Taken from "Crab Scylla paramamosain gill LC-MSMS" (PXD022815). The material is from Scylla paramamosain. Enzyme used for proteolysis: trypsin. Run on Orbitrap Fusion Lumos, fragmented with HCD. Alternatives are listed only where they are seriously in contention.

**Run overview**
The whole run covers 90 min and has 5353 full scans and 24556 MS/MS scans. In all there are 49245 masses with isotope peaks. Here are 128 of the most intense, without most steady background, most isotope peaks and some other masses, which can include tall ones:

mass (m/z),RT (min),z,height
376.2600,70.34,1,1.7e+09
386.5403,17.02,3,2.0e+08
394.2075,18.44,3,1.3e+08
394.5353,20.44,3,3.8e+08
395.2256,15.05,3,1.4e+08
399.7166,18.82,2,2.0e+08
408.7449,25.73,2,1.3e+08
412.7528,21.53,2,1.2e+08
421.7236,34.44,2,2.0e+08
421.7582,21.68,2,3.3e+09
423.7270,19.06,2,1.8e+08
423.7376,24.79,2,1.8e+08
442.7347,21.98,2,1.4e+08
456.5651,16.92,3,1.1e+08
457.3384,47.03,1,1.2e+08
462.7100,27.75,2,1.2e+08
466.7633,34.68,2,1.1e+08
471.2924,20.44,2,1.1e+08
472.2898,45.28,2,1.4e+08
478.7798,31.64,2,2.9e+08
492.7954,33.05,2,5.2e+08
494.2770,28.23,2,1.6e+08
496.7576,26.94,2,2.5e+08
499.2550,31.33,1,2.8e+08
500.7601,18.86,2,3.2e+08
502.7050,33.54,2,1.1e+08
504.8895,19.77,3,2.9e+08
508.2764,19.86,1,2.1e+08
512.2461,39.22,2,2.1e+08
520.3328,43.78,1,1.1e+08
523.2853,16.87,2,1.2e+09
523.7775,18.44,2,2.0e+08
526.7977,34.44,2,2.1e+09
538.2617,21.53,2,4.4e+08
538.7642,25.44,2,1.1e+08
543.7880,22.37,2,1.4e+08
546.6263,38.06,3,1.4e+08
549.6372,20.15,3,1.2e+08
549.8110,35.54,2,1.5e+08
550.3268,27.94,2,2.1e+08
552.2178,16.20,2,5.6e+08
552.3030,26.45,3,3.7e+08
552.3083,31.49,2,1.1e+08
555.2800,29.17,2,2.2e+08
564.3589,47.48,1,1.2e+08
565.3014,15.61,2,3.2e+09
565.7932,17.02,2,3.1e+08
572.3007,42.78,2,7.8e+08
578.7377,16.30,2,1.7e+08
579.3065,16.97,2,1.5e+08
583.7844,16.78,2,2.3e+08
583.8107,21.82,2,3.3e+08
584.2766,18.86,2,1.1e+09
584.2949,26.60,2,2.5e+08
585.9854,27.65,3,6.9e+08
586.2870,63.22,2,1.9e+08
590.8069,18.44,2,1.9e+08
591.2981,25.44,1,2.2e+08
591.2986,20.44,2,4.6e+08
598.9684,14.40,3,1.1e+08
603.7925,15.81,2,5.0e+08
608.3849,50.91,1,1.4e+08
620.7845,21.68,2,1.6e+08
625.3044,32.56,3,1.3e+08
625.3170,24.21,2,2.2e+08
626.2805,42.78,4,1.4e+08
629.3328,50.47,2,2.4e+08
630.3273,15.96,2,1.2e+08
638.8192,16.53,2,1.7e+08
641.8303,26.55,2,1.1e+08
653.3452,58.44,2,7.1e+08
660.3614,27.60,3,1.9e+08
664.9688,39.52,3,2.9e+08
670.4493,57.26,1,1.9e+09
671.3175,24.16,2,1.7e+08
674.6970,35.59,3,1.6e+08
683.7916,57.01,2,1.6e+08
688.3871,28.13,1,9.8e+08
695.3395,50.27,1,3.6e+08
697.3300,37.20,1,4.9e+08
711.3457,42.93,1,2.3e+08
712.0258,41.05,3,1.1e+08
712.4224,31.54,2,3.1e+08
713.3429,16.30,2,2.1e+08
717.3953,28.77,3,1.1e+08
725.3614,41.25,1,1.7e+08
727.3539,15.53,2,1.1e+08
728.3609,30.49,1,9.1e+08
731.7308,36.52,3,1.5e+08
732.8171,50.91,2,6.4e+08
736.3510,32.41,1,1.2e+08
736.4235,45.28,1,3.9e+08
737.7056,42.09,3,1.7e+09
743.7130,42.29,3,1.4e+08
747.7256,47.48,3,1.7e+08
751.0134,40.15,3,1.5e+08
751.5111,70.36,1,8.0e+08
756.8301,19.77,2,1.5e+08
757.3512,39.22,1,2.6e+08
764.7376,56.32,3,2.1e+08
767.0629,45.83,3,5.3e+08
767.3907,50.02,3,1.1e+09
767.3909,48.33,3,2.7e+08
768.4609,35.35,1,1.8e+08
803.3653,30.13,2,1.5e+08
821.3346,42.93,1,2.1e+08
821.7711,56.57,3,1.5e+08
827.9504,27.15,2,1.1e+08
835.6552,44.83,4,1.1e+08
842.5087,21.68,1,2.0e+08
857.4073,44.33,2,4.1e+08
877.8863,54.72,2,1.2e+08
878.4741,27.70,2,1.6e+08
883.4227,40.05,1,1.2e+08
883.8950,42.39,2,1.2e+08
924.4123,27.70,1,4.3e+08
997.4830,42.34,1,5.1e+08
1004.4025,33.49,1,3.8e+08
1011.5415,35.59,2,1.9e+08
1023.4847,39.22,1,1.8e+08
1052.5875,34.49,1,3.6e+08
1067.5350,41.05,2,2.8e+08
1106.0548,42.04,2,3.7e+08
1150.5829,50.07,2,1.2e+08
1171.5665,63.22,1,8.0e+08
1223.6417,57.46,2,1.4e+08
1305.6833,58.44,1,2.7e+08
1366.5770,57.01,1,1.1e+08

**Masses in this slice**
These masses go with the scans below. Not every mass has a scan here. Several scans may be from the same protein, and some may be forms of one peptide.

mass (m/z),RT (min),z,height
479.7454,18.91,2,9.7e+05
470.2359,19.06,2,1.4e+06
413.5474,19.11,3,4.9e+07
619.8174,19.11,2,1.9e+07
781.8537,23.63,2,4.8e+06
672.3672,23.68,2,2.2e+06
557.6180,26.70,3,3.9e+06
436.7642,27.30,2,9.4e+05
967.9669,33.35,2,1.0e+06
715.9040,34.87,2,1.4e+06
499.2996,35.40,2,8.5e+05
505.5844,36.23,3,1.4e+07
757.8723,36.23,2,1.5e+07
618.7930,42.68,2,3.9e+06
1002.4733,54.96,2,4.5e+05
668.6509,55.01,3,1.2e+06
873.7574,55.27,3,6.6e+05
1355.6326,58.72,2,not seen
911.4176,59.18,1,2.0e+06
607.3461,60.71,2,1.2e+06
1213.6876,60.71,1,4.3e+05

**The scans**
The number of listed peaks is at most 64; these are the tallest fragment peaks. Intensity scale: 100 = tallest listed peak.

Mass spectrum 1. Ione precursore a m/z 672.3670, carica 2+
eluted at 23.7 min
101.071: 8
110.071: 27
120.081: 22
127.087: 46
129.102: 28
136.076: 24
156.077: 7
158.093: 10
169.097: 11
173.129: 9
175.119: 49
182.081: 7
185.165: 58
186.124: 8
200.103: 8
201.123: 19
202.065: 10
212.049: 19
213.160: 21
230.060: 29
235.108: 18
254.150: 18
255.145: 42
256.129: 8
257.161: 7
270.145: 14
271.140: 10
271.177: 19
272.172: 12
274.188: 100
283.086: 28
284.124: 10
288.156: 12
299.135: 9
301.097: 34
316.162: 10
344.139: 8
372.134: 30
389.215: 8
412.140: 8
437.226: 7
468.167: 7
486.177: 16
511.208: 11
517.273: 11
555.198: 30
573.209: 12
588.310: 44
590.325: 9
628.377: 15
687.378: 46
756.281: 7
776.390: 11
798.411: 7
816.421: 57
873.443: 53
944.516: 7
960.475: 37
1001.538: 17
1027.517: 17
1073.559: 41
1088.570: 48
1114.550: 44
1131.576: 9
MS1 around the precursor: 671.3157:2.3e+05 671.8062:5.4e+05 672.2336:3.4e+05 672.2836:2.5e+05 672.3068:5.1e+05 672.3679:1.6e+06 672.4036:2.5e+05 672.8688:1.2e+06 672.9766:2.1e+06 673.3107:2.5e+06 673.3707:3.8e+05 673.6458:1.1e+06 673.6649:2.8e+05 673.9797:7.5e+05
Annotated peaks: none made
Candidates: unknown

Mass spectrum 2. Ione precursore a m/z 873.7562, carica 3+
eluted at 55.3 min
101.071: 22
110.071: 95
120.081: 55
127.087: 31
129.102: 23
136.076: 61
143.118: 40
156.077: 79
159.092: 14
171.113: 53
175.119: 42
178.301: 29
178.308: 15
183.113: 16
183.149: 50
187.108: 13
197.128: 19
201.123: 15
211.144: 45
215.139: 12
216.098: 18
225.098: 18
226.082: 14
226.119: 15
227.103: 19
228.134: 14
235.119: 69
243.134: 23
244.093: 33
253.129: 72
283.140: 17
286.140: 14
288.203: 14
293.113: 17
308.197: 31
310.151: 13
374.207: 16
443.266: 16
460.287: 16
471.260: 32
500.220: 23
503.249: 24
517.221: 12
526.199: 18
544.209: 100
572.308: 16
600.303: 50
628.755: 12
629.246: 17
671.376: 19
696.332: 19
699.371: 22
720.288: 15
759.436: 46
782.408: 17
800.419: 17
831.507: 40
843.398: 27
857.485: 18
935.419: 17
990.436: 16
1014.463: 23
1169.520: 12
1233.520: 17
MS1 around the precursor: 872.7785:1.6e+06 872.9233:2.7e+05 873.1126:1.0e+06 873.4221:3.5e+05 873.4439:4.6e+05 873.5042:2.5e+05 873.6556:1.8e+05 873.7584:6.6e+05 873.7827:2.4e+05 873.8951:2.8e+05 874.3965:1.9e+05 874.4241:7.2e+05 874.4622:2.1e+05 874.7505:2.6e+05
Annotated peaks:
201.123: b_2 +TV
671.376: b_7
129.102: y_1-H2O
183.113: b_2-H2O
120.081: imm F
136.076: imm Y
Candidates:
  TVISGGRGMKN[+0.9840]GENFEMLYSLADK at M+1 | 30%
  TVISGGRGMKNGEN[+0.9840]FEMLYSLADK at M+1 | 5%
  SFRGVSDGAGAVAEGTPEGAGGEGRTAR | 5%

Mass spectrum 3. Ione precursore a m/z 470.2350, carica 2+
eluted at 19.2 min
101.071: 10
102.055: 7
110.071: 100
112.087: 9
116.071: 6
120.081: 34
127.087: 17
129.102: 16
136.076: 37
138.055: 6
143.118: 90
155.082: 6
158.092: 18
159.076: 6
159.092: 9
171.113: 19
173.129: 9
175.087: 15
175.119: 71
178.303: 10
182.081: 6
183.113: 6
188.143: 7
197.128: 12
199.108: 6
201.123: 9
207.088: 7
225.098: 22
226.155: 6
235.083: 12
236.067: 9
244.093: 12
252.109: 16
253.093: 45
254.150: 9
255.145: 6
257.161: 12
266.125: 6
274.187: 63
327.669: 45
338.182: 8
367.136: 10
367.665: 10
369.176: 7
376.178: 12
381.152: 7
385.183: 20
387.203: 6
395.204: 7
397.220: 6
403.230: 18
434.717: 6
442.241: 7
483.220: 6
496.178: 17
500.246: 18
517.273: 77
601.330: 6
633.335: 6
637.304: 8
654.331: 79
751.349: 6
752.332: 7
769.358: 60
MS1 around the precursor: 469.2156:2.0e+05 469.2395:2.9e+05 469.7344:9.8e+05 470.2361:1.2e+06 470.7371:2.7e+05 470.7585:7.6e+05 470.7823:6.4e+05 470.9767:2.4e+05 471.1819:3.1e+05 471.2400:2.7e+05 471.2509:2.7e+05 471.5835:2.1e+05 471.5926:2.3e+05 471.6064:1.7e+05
Annotated peaks:
175.119: y_1 +R
274.187: y_2 +V
403.230: y_3 +E
517.273: y_4 +N
654.331: y_5 +H
327.669: y_5²⁺
769.358: y_6 +D
385.183: y_6²⁺
434.717: y_7²⁺ +V
171.113: b_2 +AV
158.092: y_1-NH3
257.161: y_2-NH3
500.246: y_4-NH3
637.304: y_5-NH3
751.349: y_6-H2O
752.332: y_6-NH3
376.178: y_6-H2O²⁺
143.118: a_2
225.098: int DH-CO
244.093: int NE
252.109: int HN
253.093: int DH
367.136: int DHN
381.152: int HNE
496.178: int DHNE
102.055: imm E
110.071: imm H
112.087: imm R-NH3
Candidates:
  AVDHNEVR | 99%

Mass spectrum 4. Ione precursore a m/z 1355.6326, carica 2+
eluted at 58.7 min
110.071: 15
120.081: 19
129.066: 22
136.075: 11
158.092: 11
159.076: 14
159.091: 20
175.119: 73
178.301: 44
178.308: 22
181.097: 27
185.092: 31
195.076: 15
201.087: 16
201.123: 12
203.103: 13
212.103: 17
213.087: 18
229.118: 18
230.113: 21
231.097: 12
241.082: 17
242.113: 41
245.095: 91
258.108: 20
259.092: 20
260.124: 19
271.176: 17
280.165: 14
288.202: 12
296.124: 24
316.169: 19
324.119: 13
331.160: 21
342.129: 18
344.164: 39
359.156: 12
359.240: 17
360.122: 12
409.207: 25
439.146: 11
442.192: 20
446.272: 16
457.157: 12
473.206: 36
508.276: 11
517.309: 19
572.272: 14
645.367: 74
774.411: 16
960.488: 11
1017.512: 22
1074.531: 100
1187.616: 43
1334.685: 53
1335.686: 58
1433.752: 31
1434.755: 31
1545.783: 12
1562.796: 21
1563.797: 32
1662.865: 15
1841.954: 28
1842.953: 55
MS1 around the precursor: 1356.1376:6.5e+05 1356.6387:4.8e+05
Annotated peaks:
175.119: y_1 +R
288.202: y_2 +I
359.240: y_3 +A
446.272: y_4 +S
517.309: y_5 +A
645.367: y_7 +GA
774.411: y_8 +E
960.488: y_9 +W
1017.512: y_10 +G
1074.531: y_11 +G
1187.616: y_12 +I
1334.685: y_13 +F
1433.752: y_14 +V
1562.796: y_15 +E
203.103: b_2 +TT
260.124: b_3 +G
331.160: b_4 +A
158.092: y_1-NH3
271.176: y_2-NH3
1841.954: y_18-CH4SO
185.092: b_2-H2O
242.113: b_3-H2O
442.192: b_5-H2O
129.066: int GA
159.076: int TG
201.087: int AE
201.123: int VE-CO
212.103: int TGA-H2O
213.087: int DP
229.118: int VE
230.113: int TGA
231.097: int ET
241.082: int EE-H2O
245.095: int PM[+15.9949]
258.108: int GAE
259.092: int EE
344.164: int PM[+15.9949]V
359.156: int TGAE
360.122: int DPM[+15.9949]
473.206: int PM[+15.9949]VE
572.272: int PM[+15.9949]VEV
120.081: imm F
159.091: imm W
1335.686: y_13+i
1434.755: y_14+i
1563.797: y_15+i
1842.953: y_18-CH4SO+i
Candidates:
  TTGAEETDPM[+15.9949]VEVFIGGWEGAASAIR | 99%

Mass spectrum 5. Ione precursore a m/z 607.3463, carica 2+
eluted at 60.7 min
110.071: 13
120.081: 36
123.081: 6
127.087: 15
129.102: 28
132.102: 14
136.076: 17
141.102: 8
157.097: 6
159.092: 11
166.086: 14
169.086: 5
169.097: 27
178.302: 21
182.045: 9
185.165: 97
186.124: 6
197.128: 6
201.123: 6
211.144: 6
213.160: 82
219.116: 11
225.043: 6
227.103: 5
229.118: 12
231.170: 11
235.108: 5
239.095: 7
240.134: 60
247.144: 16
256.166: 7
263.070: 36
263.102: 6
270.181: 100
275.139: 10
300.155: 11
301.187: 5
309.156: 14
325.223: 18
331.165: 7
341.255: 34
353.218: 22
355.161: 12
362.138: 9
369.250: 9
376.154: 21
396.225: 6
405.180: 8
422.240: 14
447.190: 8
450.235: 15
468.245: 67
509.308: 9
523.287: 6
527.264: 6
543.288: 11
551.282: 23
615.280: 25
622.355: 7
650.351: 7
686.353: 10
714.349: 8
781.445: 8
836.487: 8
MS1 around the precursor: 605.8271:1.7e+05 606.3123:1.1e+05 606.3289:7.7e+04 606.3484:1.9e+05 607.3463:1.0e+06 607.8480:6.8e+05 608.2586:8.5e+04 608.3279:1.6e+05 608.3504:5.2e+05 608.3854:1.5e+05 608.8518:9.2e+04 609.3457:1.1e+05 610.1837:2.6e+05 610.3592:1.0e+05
Annotated peaks:
132.102: y_1 +L
231.170: y_2 +V
213.160: b_2 +LV
270.181: b_3 +G
369.250: b_4 +V
836.487: b_9
781.445: y_8-CH4SO
185.165: a_2
341.255: a_4
240.134: int PAA
256.166: int VGV
300.155: int ALD
353.218: int VGVP
362.138: int DM[+15.9949]V
376.154: int LDM[+15.9949]
447.190: int ALDM[+15.9949]
468.245: int PAALD
615.280: int PAALDM[+15.9949]
Candidates:
  LVGVPAALDM[+15.9949]VL | 99%

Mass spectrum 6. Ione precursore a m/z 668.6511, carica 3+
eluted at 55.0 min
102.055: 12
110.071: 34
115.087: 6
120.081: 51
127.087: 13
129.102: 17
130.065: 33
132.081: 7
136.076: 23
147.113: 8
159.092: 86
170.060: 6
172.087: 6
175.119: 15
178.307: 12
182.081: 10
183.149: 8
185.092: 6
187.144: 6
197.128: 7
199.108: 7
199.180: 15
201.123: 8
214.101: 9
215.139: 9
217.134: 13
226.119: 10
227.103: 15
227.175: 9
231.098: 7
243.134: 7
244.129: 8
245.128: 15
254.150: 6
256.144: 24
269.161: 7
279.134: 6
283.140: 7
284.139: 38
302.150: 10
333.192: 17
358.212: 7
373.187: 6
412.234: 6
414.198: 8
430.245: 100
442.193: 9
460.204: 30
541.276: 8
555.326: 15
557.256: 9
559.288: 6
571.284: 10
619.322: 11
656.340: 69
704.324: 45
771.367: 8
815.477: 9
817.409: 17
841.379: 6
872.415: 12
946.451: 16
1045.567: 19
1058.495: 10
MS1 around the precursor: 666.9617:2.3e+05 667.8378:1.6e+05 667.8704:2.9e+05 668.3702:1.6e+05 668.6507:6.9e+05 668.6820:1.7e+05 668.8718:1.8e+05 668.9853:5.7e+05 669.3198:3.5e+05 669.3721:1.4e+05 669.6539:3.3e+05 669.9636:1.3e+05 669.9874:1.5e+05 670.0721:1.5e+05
Annotated peaks:
147.113: y_1 +K
333.192: y_2 +W
430.245: y_3 +P
559.288: y_4 +E
656.340: y_5 +P
771.367: y_6 +D
872.415: y_7 +T
1058.495: y_8 +W
244.129: b_2 +KD
460.204: b_4 +TD
557.256: b_5 +P
279.134: b_5²⁺
704.324: b_6 +F
817.409: b_7 +L
946.451: b_8 +E
129.102: y_1-H2O
412.234: y_3-H2O
541.276: y_4-H2O
226.119: b_2-H2O
227.103: b_2-NH3
442.193: b_4-H2O
215.139: int LE-CO
217.134: int PF-CO
243.134: int LE
245.128: int PF
256.144: int PW-CO
284.139: int PW
358.212: int PFL
102.055: imm E
120.081: imm F
159.092: imm W
Candidates:
  KDTDPFLEWTDPEPWK | 99%

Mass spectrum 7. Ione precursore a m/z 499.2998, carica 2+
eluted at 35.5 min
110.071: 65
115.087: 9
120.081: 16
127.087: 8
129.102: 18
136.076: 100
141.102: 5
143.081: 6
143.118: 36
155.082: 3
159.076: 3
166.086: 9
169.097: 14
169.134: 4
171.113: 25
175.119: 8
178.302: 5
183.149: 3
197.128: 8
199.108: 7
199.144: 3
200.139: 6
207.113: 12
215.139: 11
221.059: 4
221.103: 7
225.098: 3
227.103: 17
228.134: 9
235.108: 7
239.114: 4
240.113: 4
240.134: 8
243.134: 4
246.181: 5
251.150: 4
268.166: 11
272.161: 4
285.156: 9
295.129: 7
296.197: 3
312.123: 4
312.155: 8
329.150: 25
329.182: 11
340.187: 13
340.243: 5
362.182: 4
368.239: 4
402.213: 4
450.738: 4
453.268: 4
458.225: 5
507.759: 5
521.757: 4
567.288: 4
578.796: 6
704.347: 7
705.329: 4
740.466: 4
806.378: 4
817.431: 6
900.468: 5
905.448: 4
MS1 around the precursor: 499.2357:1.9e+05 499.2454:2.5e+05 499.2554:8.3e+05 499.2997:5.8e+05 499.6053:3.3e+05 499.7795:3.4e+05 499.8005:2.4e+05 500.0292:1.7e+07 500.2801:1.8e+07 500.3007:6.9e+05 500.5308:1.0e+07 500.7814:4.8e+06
Annotated peaks:
246.181: y_2 +KV
171.113: b_2 +AV
268.166: b_3 +P
143.118: a_2
Candidates:
  AVPEIIEKV | 85%

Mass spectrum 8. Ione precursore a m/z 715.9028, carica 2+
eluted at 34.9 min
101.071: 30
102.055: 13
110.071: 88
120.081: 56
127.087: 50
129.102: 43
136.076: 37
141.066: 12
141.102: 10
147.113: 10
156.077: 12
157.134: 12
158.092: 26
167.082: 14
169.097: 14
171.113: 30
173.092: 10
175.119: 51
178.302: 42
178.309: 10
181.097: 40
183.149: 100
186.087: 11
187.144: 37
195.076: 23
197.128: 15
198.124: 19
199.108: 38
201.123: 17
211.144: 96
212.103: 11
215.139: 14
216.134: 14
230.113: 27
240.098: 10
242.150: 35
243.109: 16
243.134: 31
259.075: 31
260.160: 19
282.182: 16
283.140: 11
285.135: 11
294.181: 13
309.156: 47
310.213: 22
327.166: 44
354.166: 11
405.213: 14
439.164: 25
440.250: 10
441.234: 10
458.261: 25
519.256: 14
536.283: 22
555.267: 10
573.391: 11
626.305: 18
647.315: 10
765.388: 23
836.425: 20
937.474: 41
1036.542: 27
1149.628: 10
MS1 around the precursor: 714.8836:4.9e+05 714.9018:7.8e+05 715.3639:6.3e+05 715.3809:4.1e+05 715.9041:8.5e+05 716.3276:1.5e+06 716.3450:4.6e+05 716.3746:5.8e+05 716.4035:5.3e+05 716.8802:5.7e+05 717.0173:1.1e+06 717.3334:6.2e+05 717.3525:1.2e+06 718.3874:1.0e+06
Annotated peaks:
147.113: y_1 +K
294.181: y_2 +F
536.283: y_4 +NQ
765.388: y_6 +TQ
836.425: y_7 +A
937.474: y_8 +T
1036.542: y_9 +V
1149.628: y_10 +L
282.182: b_3 +LAP
129.102: y_1-H2O
405.213: y_3-NH3
519.256: y_4-NH3
647.315: y_5-NH3
157.134: a_2
101.071: imm Q
120.081: imm F
Candidates:
  LAPLVTATQNQFK | 99%

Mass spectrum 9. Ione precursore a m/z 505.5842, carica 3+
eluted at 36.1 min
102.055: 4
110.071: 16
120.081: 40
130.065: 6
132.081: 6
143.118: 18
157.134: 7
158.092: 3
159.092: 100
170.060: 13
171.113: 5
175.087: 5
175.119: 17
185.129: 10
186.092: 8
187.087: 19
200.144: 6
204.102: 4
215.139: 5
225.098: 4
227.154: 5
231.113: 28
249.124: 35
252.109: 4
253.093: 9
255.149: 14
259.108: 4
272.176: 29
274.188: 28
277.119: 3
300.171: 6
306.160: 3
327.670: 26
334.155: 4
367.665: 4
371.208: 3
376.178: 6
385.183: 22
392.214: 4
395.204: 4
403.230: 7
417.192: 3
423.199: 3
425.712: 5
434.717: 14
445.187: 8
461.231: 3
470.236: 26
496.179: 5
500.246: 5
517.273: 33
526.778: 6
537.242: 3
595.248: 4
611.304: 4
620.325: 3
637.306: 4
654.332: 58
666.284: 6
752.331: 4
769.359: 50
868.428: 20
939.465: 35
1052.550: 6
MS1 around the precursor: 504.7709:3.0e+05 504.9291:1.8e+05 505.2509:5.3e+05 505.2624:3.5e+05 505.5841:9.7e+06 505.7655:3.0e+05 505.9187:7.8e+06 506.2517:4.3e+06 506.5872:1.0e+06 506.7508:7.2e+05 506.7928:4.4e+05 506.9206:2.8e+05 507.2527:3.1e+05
Against scan 3, the neutral mass is about 575.28 Da heavier. Recurring here: scan 3's y_2, y_3, y_4, y_5, y_5²⁺, y_6, y_6²⁺ and y_7²⁺.
Annotated peaks:
175.119: y_1 +R
274.188: y_2 +V
403.230: y_3 +E
517.273: y_4 +N
654.332: y_5 +H
327.670: y_5²⁺
769.359: y_6 +D
385.183: y_6²⁺
868.428: y_7 +V
434.717: y_7²⁺
939.465: y_8 +A
470.236: y_8²⁺
1052.550: y_9 +I
526.778: y_9²⁺
277.119: b_2 +EF
158.092: y_1-NH3
500.246: y_4-NH3
637.306: y_5-NH3
752.331: y_6-NH3
376.178: y_6-H2O²⁺
425.712: y_7-H2O²⁺
461.231: y_8-H2O²⁺
611.304: y_10-NH3²⁺
259.108: b_2-H2O
445.187: b_3-H2O
102.055: a_1
249.124: a_2
143.118: int AV-CO
157.134: int IA-CO
171.113: int AV
185.129: int IA
225.098: int DH-CO
252.109: int HN
253.093: int DH
272.176: int WI-CO
300.171: int WI
306.160: int FW-CO
334.155: int FW
371.208: int WIA
423.199: int AVDH
496.179: int DHNE
110.071: imm H
120.081: imm F
159.092: imm W
Candidates:
  EFWIAVDHNEVR | 99%

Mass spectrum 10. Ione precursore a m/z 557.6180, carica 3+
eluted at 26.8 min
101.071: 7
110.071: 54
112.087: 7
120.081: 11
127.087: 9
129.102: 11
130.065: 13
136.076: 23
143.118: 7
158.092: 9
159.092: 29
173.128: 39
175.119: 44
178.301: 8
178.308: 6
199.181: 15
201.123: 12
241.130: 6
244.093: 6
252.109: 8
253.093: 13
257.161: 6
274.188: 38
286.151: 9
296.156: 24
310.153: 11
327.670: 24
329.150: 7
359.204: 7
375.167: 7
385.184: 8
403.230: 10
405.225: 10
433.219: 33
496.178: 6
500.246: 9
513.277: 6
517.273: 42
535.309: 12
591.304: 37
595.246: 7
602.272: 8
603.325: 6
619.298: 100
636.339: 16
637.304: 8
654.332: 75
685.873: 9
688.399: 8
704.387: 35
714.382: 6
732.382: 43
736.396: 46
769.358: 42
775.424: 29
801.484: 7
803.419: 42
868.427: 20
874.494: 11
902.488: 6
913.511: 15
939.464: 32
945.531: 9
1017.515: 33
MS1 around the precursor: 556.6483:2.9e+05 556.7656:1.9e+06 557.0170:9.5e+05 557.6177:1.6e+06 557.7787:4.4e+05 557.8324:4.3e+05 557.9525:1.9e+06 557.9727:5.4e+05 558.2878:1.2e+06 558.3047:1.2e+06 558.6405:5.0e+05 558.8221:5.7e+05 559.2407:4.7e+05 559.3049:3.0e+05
Against scan 9, this peptide measures about 156.10 Da heavier. The peaks in common include that scan's y_3, y_4, y_5, y_5²⁺, y_6, y_6²⁺, y_7 and y_8. Moved by the same mass: that scan's b_2 to 433.219 (b_3 here).
Annotated peaks:
175.119: y_1 +R
274.188: y_2 +V
403.230: y_3 +E
517.273: y_4 +N
654.332: y_5 +H
327.670: y_5²⁺
769.358: y_6 +D
385.184: y_6²⁺
868.427: y_7 +V
939.464: y_8 +A
286.151: b_2 +RE
433.219: b_3 +F
619.298: b_4 +W
310.153: b_4²⁺
732.382: b_5 +I
803.419: b_6 +A
902.488: b_7 +V
1017.515: b_8 +D
158.092: y_1-NH3
257.161: y_2-NH3
500.246: y_4-NH3
637.304: y_5-NH3
602.272: b_4-NH3
405.225: a_3
591.304: a_4
704.387: a_5
775.424: a_6
874.494: a_7
244.093: int NE
252.109: int HN
253.093: int DH
496.178: int DHNE
110.071: imm H
112.087: imm R-NH3
120.081: imm F
159.092: imm W
Candidates:
  REFWIAVDHNEVR | 99%

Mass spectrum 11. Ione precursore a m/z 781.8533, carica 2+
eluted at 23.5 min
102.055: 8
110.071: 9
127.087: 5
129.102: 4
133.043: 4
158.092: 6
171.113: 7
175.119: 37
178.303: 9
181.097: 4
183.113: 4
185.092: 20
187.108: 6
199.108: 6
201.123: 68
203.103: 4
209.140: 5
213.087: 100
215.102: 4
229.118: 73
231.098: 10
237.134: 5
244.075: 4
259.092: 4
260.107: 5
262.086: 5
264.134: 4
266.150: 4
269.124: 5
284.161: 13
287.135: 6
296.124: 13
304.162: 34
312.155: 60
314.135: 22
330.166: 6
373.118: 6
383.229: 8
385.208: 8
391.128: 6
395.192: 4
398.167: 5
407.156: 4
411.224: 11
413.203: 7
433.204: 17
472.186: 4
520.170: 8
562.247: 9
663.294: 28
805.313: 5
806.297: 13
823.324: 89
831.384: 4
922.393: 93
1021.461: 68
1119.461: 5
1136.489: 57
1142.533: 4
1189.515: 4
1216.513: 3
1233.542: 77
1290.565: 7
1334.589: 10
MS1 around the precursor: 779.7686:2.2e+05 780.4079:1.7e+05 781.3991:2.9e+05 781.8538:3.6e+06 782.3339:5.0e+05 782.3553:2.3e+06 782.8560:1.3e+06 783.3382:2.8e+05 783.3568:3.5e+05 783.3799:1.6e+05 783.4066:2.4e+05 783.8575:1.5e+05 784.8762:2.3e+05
Annotated peaks:
175.119: y_1 +R
304.162: y_2 +E
433.204: y_3 +E
562.247: y_4 +E
663.294: y_5 +T
823.324: y_6 +C[+57.0215]
922.393: y_7 +V
1021.461: y_8 +V
1136.489: y_9 +D
1233.542: y_10 +P
1334.589: y_11 +T
229.118: b_2 +VE
330.166: b_3 +T
158.092: y_1-NH3
287.135: y_2-NH3
805.313: y_6-H2O
806.297: y_6-NH3
1119.461: y_9-NH3
1216.513: y_10-NH3
312.155: b_3-H2O
201.123: a_2
171.113: int TP-CO
181.097: int TP-H2O
185.092: int PD-CO
187.108: int DV-CO
199.108: int TP
203.103: int ET-CO
213.087: int PD
215.102: int DV
231.098: int ET
244.075: int C[+57.0215]T-H2O
259.092: int EE
260.107: int VC[+57.0215]
262.086: int C[+57.0215]T
296.124: int TPD-H2O
314.135: int TPD
373.118: int C[+57.0215]TE-H2O
391.128: int C[+57.0215]TE
411.224: int PDVV
413.203: int TPDV
520.170: int C[+57.0215]TEE
102.055: imm E
133.043: imm C(cam)
Candidates:
  VETPDVVC[+57.0215]TEEER | 99%

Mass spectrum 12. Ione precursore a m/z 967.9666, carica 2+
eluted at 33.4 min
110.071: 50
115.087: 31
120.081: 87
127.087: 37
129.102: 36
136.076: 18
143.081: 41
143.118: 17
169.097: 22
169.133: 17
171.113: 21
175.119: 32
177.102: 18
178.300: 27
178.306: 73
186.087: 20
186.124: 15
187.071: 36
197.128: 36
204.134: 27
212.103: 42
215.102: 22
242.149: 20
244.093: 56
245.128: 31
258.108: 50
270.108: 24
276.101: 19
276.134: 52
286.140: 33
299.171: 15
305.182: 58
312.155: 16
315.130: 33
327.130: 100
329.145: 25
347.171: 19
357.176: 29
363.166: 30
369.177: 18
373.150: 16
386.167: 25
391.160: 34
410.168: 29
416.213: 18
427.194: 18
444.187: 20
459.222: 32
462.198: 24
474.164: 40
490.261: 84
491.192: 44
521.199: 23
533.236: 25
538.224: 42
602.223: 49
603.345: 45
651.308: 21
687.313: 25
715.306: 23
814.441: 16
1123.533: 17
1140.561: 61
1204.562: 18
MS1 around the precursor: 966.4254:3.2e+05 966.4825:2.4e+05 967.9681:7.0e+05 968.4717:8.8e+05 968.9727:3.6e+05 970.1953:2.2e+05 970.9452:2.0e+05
Annotated peaks:
204.134: y_2 +GK
305.182: y_3 +T
490.261: y_5 +GQ
603.345: y_6 +I
1204.562: y_11
143.081: b_2 +AA
242.149: b_3 +V
357.176: b_4 +D
129.102: y_1-H2O
186.124: y_2-H2O
416.213: y_4-NH3
814.441: y_8-CH4SO
1140.561: y_11-CH4SO
115.087: a_2
244.093: int DAG
276.134: int AGF
286.140: int AVD
299.171: int QIG
327.130: int PND
391.160: int DAGF
474.164: int PNDM[+15.9949]
602.223: int PNDM[+15.9949]Q
715.306: int PNDM[+15.9949]QI
120.081: imm F
Candidates:
  AAVDAGFVPNDM[+15.9949]QIGQTGK | 90%

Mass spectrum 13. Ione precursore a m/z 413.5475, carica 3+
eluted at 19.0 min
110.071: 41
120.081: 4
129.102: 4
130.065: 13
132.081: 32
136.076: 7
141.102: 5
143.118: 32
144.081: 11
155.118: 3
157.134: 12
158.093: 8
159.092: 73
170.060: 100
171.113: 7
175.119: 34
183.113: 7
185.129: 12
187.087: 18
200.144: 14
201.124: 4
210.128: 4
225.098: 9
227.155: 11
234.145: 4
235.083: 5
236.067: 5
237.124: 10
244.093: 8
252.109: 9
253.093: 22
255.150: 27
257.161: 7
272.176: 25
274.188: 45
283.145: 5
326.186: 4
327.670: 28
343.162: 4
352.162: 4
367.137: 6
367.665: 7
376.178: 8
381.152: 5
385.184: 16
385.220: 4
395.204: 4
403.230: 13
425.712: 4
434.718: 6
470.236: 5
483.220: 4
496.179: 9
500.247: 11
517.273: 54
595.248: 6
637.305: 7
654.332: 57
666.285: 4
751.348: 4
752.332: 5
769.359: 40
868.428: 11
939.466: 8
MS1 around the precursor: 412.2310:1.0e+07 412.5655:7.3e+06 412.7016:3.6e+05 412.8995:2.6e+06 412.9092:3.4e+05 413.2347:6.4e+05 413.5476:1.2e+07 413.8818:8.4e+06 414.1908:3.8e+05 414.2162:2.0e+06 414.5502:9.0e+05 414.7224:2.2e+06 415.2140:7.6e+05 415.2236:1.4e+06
Compared with scan 9, this peptide measures about 276.11 Da lighter. Shared peaks include that scan's y_5, y_5²⁺, y_6, y_6²⁺, y_7, y_7²⁺, y_8 and y_8²⁺.
Annotated peaks:
175.119: y_1 +R
274.188: y_2 +V
403.230: y_3 +E
517.273: y_4 +N
654.332: y_5 +H
327.670: y_5²⁺
769.359: y_6 +D
385.184: y_6²⁺
868.428: y_7 +V
434.718: y_7²⁺
939.466: y_8 +A
470.236: y_8²⁺
158.093: y_1-NH3
257.161: y_2-NH3
385.220: y_3-H2O
500.247: y_4-NH3
637.305: y_5-NH3
751.348: y_6-H2O
752.332: y_6-NH3
376.178: y_6-H2O²⁺
425.712: y_7-H2O²⁺
272.176: a_2
143.118: int AV-CO
157.134: int IA-CO
171.113: int AV
185.129: int IA
225.098: int DH-CO
244.093: int NE
252.109: int HN
253.093: int DH
343.162: int NEV
352.162: int VDH
367.137: int DHN
381.152: int HNE
496.179: int DHNE
110.071: imm H
159.092: imm W
Candidates:
  WIAVDHNEVR | 99%

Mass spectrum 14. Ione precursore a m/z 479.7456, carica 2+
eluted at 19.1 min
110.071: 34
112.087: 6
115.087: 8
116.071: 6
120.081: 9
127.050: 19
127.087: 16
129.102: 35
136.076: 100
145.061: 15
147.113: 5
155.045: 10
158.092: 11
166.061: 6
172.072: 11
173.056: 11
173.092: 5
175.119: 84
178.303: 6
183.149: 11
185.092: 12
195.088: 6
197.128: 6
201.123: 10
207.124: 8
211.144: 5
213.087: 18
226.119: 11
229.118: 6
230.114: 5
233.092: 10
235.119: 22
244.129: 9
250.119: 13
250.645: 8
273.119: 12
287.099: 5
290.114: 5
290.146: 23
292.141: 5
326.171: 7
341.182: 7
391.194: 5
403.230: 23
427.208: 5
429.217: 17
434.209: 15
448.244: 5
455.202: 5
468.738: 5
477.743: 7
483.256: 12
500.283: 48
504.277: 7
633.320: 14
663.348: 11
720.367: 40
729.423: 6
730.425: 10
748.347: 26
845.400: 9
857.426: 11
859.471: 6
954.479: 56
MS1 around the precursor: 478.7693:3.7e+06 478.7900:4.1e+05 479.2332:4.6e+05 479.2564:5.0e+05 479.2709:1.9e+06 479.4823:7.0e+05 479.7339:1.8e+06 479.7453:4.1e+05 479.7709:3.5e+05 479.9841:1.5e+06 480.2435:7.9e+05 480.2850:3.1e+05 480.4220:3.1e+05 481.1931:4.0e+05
Annotated peaks:
175.119: y_1 +R
290.146: y_2 +D
391.194: y_3 +T
504.277: y_4 +I
633.320: y_5 +E
748.347: y_6 +D
845.400: y_7 +P
211.144: b_2 +IP
326.171: b_3 +D
158.092: y_1-NH3
273.119: y_2-NH3
244.129: y_4-NH3²⁺
183.149: a_2
112.087: imm R-NH3
Candidates:
  IPDEITDR | 99%

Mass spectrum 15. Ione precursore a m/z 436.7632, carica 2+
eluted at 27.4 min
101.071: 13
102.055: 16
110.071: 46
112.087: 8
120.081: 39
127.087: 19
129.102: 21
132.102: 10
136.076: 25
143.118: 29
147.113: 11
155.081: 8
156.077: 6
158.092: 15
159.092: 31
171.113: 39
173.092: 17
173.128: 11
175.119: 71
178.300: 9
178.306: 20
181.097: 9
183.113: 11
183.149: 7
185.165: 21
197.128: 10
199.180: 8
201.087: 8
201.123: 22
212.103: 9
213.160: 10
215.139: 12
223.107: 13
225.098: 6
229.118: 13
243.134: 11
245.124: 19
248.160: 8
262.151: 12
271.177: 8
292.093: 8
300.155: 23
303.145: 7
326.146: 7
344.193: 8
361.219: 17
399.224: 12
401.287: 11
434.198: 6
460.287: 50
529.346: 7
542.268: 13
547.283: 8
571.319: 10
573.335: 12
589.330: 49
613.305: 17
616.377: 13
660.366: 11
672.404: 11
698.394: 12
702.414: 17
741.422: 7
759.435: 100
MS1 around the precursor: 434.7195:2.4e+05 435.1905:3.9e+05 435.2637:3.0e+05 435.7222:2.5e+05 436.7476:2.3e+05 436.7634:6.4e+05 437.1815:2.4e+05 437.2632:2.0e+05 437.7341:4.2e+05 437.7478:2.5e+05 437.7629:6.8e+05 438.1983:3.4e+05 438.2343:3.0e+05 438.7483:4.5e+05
Annotated peaks:
175.119: y_1 +R
262.151: y_2 +S
361.219: y_3 +V
460.287: y_4 +V
589.330: y_5 +E
702.414: y_6 +L
759.435: y_7 +G
171.113: b_2 +IG
158.092: y_1-NH3
245.124: y_2-NH3
344.193: y_3-NH3
571.319: y_5-H2O
741.422: y_7-H2O
143.118: a_2
300.155: int GLE
399.224: int GLEV
102.055: imm E
112.087: imm R-NH3
Candidates:
  IGLEVVSR | 99%

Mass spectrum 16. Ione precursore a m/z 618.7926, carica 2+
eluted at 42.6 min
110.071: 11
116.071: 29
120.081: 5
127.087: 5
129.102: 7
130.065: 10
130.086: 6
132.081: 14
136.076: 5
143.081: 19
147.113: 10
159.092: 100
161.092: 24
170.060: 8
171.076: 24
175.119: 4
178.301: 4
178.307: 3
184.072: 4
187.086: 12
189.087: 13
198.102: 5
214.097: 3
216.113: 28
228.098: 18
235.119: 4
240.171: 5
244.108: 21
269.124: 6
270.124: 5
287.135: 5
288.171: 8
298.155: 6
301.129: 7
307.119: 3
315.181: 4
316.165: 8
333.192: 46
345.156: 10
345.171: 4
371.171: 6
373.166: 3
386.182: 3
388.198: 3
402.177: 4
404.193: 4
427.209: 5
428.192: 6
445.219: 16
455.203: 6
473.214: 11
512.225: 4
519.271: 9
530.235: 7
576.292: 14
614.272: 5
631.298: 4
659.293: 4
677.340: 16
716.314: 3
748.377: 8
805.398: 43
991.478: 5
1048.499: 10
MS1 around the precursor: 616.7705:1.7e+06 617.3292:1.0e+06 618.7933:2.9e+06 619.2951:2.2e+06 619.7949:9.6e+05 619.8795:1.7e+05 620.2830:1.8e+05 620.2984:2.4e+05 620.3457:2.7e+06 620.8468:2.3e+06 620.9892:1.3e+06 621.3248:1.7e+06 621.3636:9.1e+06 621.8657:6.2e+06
Annotated peaks:
147.113: y_1 +K
333.192: y_2 +W
519.271: y_3 +W
576.292: y_4 +G
677.340: y_5 +T
748.377: y_6 +A
805.398: y_7 +G
991.478: y_8 +W
1048.499: y_9 +G
189.087: b_2 +ST
129.102: y_1-H2O
130.086: y_1-NH3
315.181: y_2-H2O
316.165: y_2-NH3
171.076: b_2-H2O
228.098: b_3-H2O
161.092: a_2
216.113: int GW-CO
244.108: int GW
287.135: int GATG
301.129: int GWG
345.156: int TGW
345.171: int WW-CO
373.166: int WW
402.177: int TGWG
159.092: imm W
Candidates:
  STGWGATGWWK | 99%

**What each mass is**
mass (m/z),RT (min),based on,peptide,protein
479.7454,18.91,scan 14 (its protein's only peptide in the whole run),IPDEITDR,Programmed cell death protein 10 dimerisation domain-containing protein (A0AAW0TRX7) (rests on one peptide)
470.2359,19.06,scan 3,AVDHNEVR,Farnesoic acid O-methyl transferase domain-containing protein (A0AAW0U204)
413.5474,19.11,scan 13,WIAVDHNEVR,Farnesoic acid O-methyl transferase domain-containing protein (A0AAW0U204)
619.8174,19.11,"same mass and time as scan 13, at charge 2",WIAVDHNEVR,Farnesoic acid O-methyl transferase domain-containing protein (A0AAW0U204)
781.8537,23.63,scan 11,VETPDVVC[+57.0215]TEEER,Farnesoic acid O-methyl transferase domain-containing protein (A0AAW0U204)
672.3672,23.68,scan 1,no label,-
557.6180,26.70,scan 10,REFWIAVDHNEVR,Farnesoic acid O-methyl transferase domain-containing protein (A0AAW0U204)
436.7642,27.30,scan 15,IGLEVVSR,Alpha-mannosidase (A0AAW0TCB6)
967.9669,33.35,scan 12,AAVDAGFVPNDM[+15.9949]QIGQTGK,Electron transfer flavoprotein subunit alpha (A0AAW0URM5)
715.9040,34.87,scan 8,LAPLVTATQNQFK,Electron transfer flavoprotein subunit alpha (A0AAW0URM5)
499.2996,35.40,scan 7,AVPEIIEKV,Electron transfer flavoprotein subunit alpha (A0AAW0URM5)
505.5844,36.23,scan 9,EFWIAVDHNEVR,Farnesoic acid O-methyl transferase domain-containing protein (A0AAW0U204)
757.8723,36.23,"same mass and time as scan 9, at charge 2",EFWIAVDHNEVR,Farnesoic acid O-methyl transferase domain-containing protein (A0AAW0U204)
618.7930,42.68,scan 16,STGWGATGWWK,Farnesoic acid O-methyl transferase domain-containing protein (A0AAW0U204)
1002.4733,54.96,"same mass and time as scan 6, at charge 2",KDTDPFLEWTDPEPWK,Farnesoic acid O-methyl transferase domain-containing protein (A0AAW0U204)
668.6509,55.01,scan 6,KDTDPFLEWTDPEPWK,Farnesoic acid O-methyl transferase domain-containing protein (A0AAW0U204)
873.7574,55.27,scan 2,TVISGGRGMKN[+0.9840]GENFEMLYSLADK at M+1 (only a guess),"Electron transfer flavoprotein subunit alpha (A0AAW0URM5), if the peptide is right"
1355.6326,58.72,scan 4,TTGAEETDPM[+15.9949]VEVFIGGWEGAASAIR,Farnesoic acid O-methyl transferase domain-containing protein (A0AAW0U204)
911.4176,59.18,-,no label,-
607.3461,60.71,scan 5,LVGVPAALDM[+15.9949]VL,"Trifunctional enzyme subunit alpha, mitochondrial (A0AAW0SVH0)"
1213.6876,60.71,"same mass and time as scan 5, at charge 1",LVGVPAALDM[+15.9949]VL,"Trifunctional enzyme subunit alpha, mitochondrial (A0AAW0SVH0)"

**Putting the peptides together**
- Scans 3, 4, 6, 9, 10, 11, 13 and 16: 8 peptides of Farnesoic acid O-methyl transferase domain-containing protein (O3P69_006793, A0AAW0U204). These scans cover residues 41-66, 88-100, 127-137, 217-229 and 245-260 of its 280 residues.
- Scans 7, 8 and 12: 3 peptides of Electron transfer flavoprotein subunit alpha (O3P69_000669, A0AAW0URM5). These scans cover residues 92-104, 251-269 and 323-331 of its 331 residues. Scan 2 may belong here too.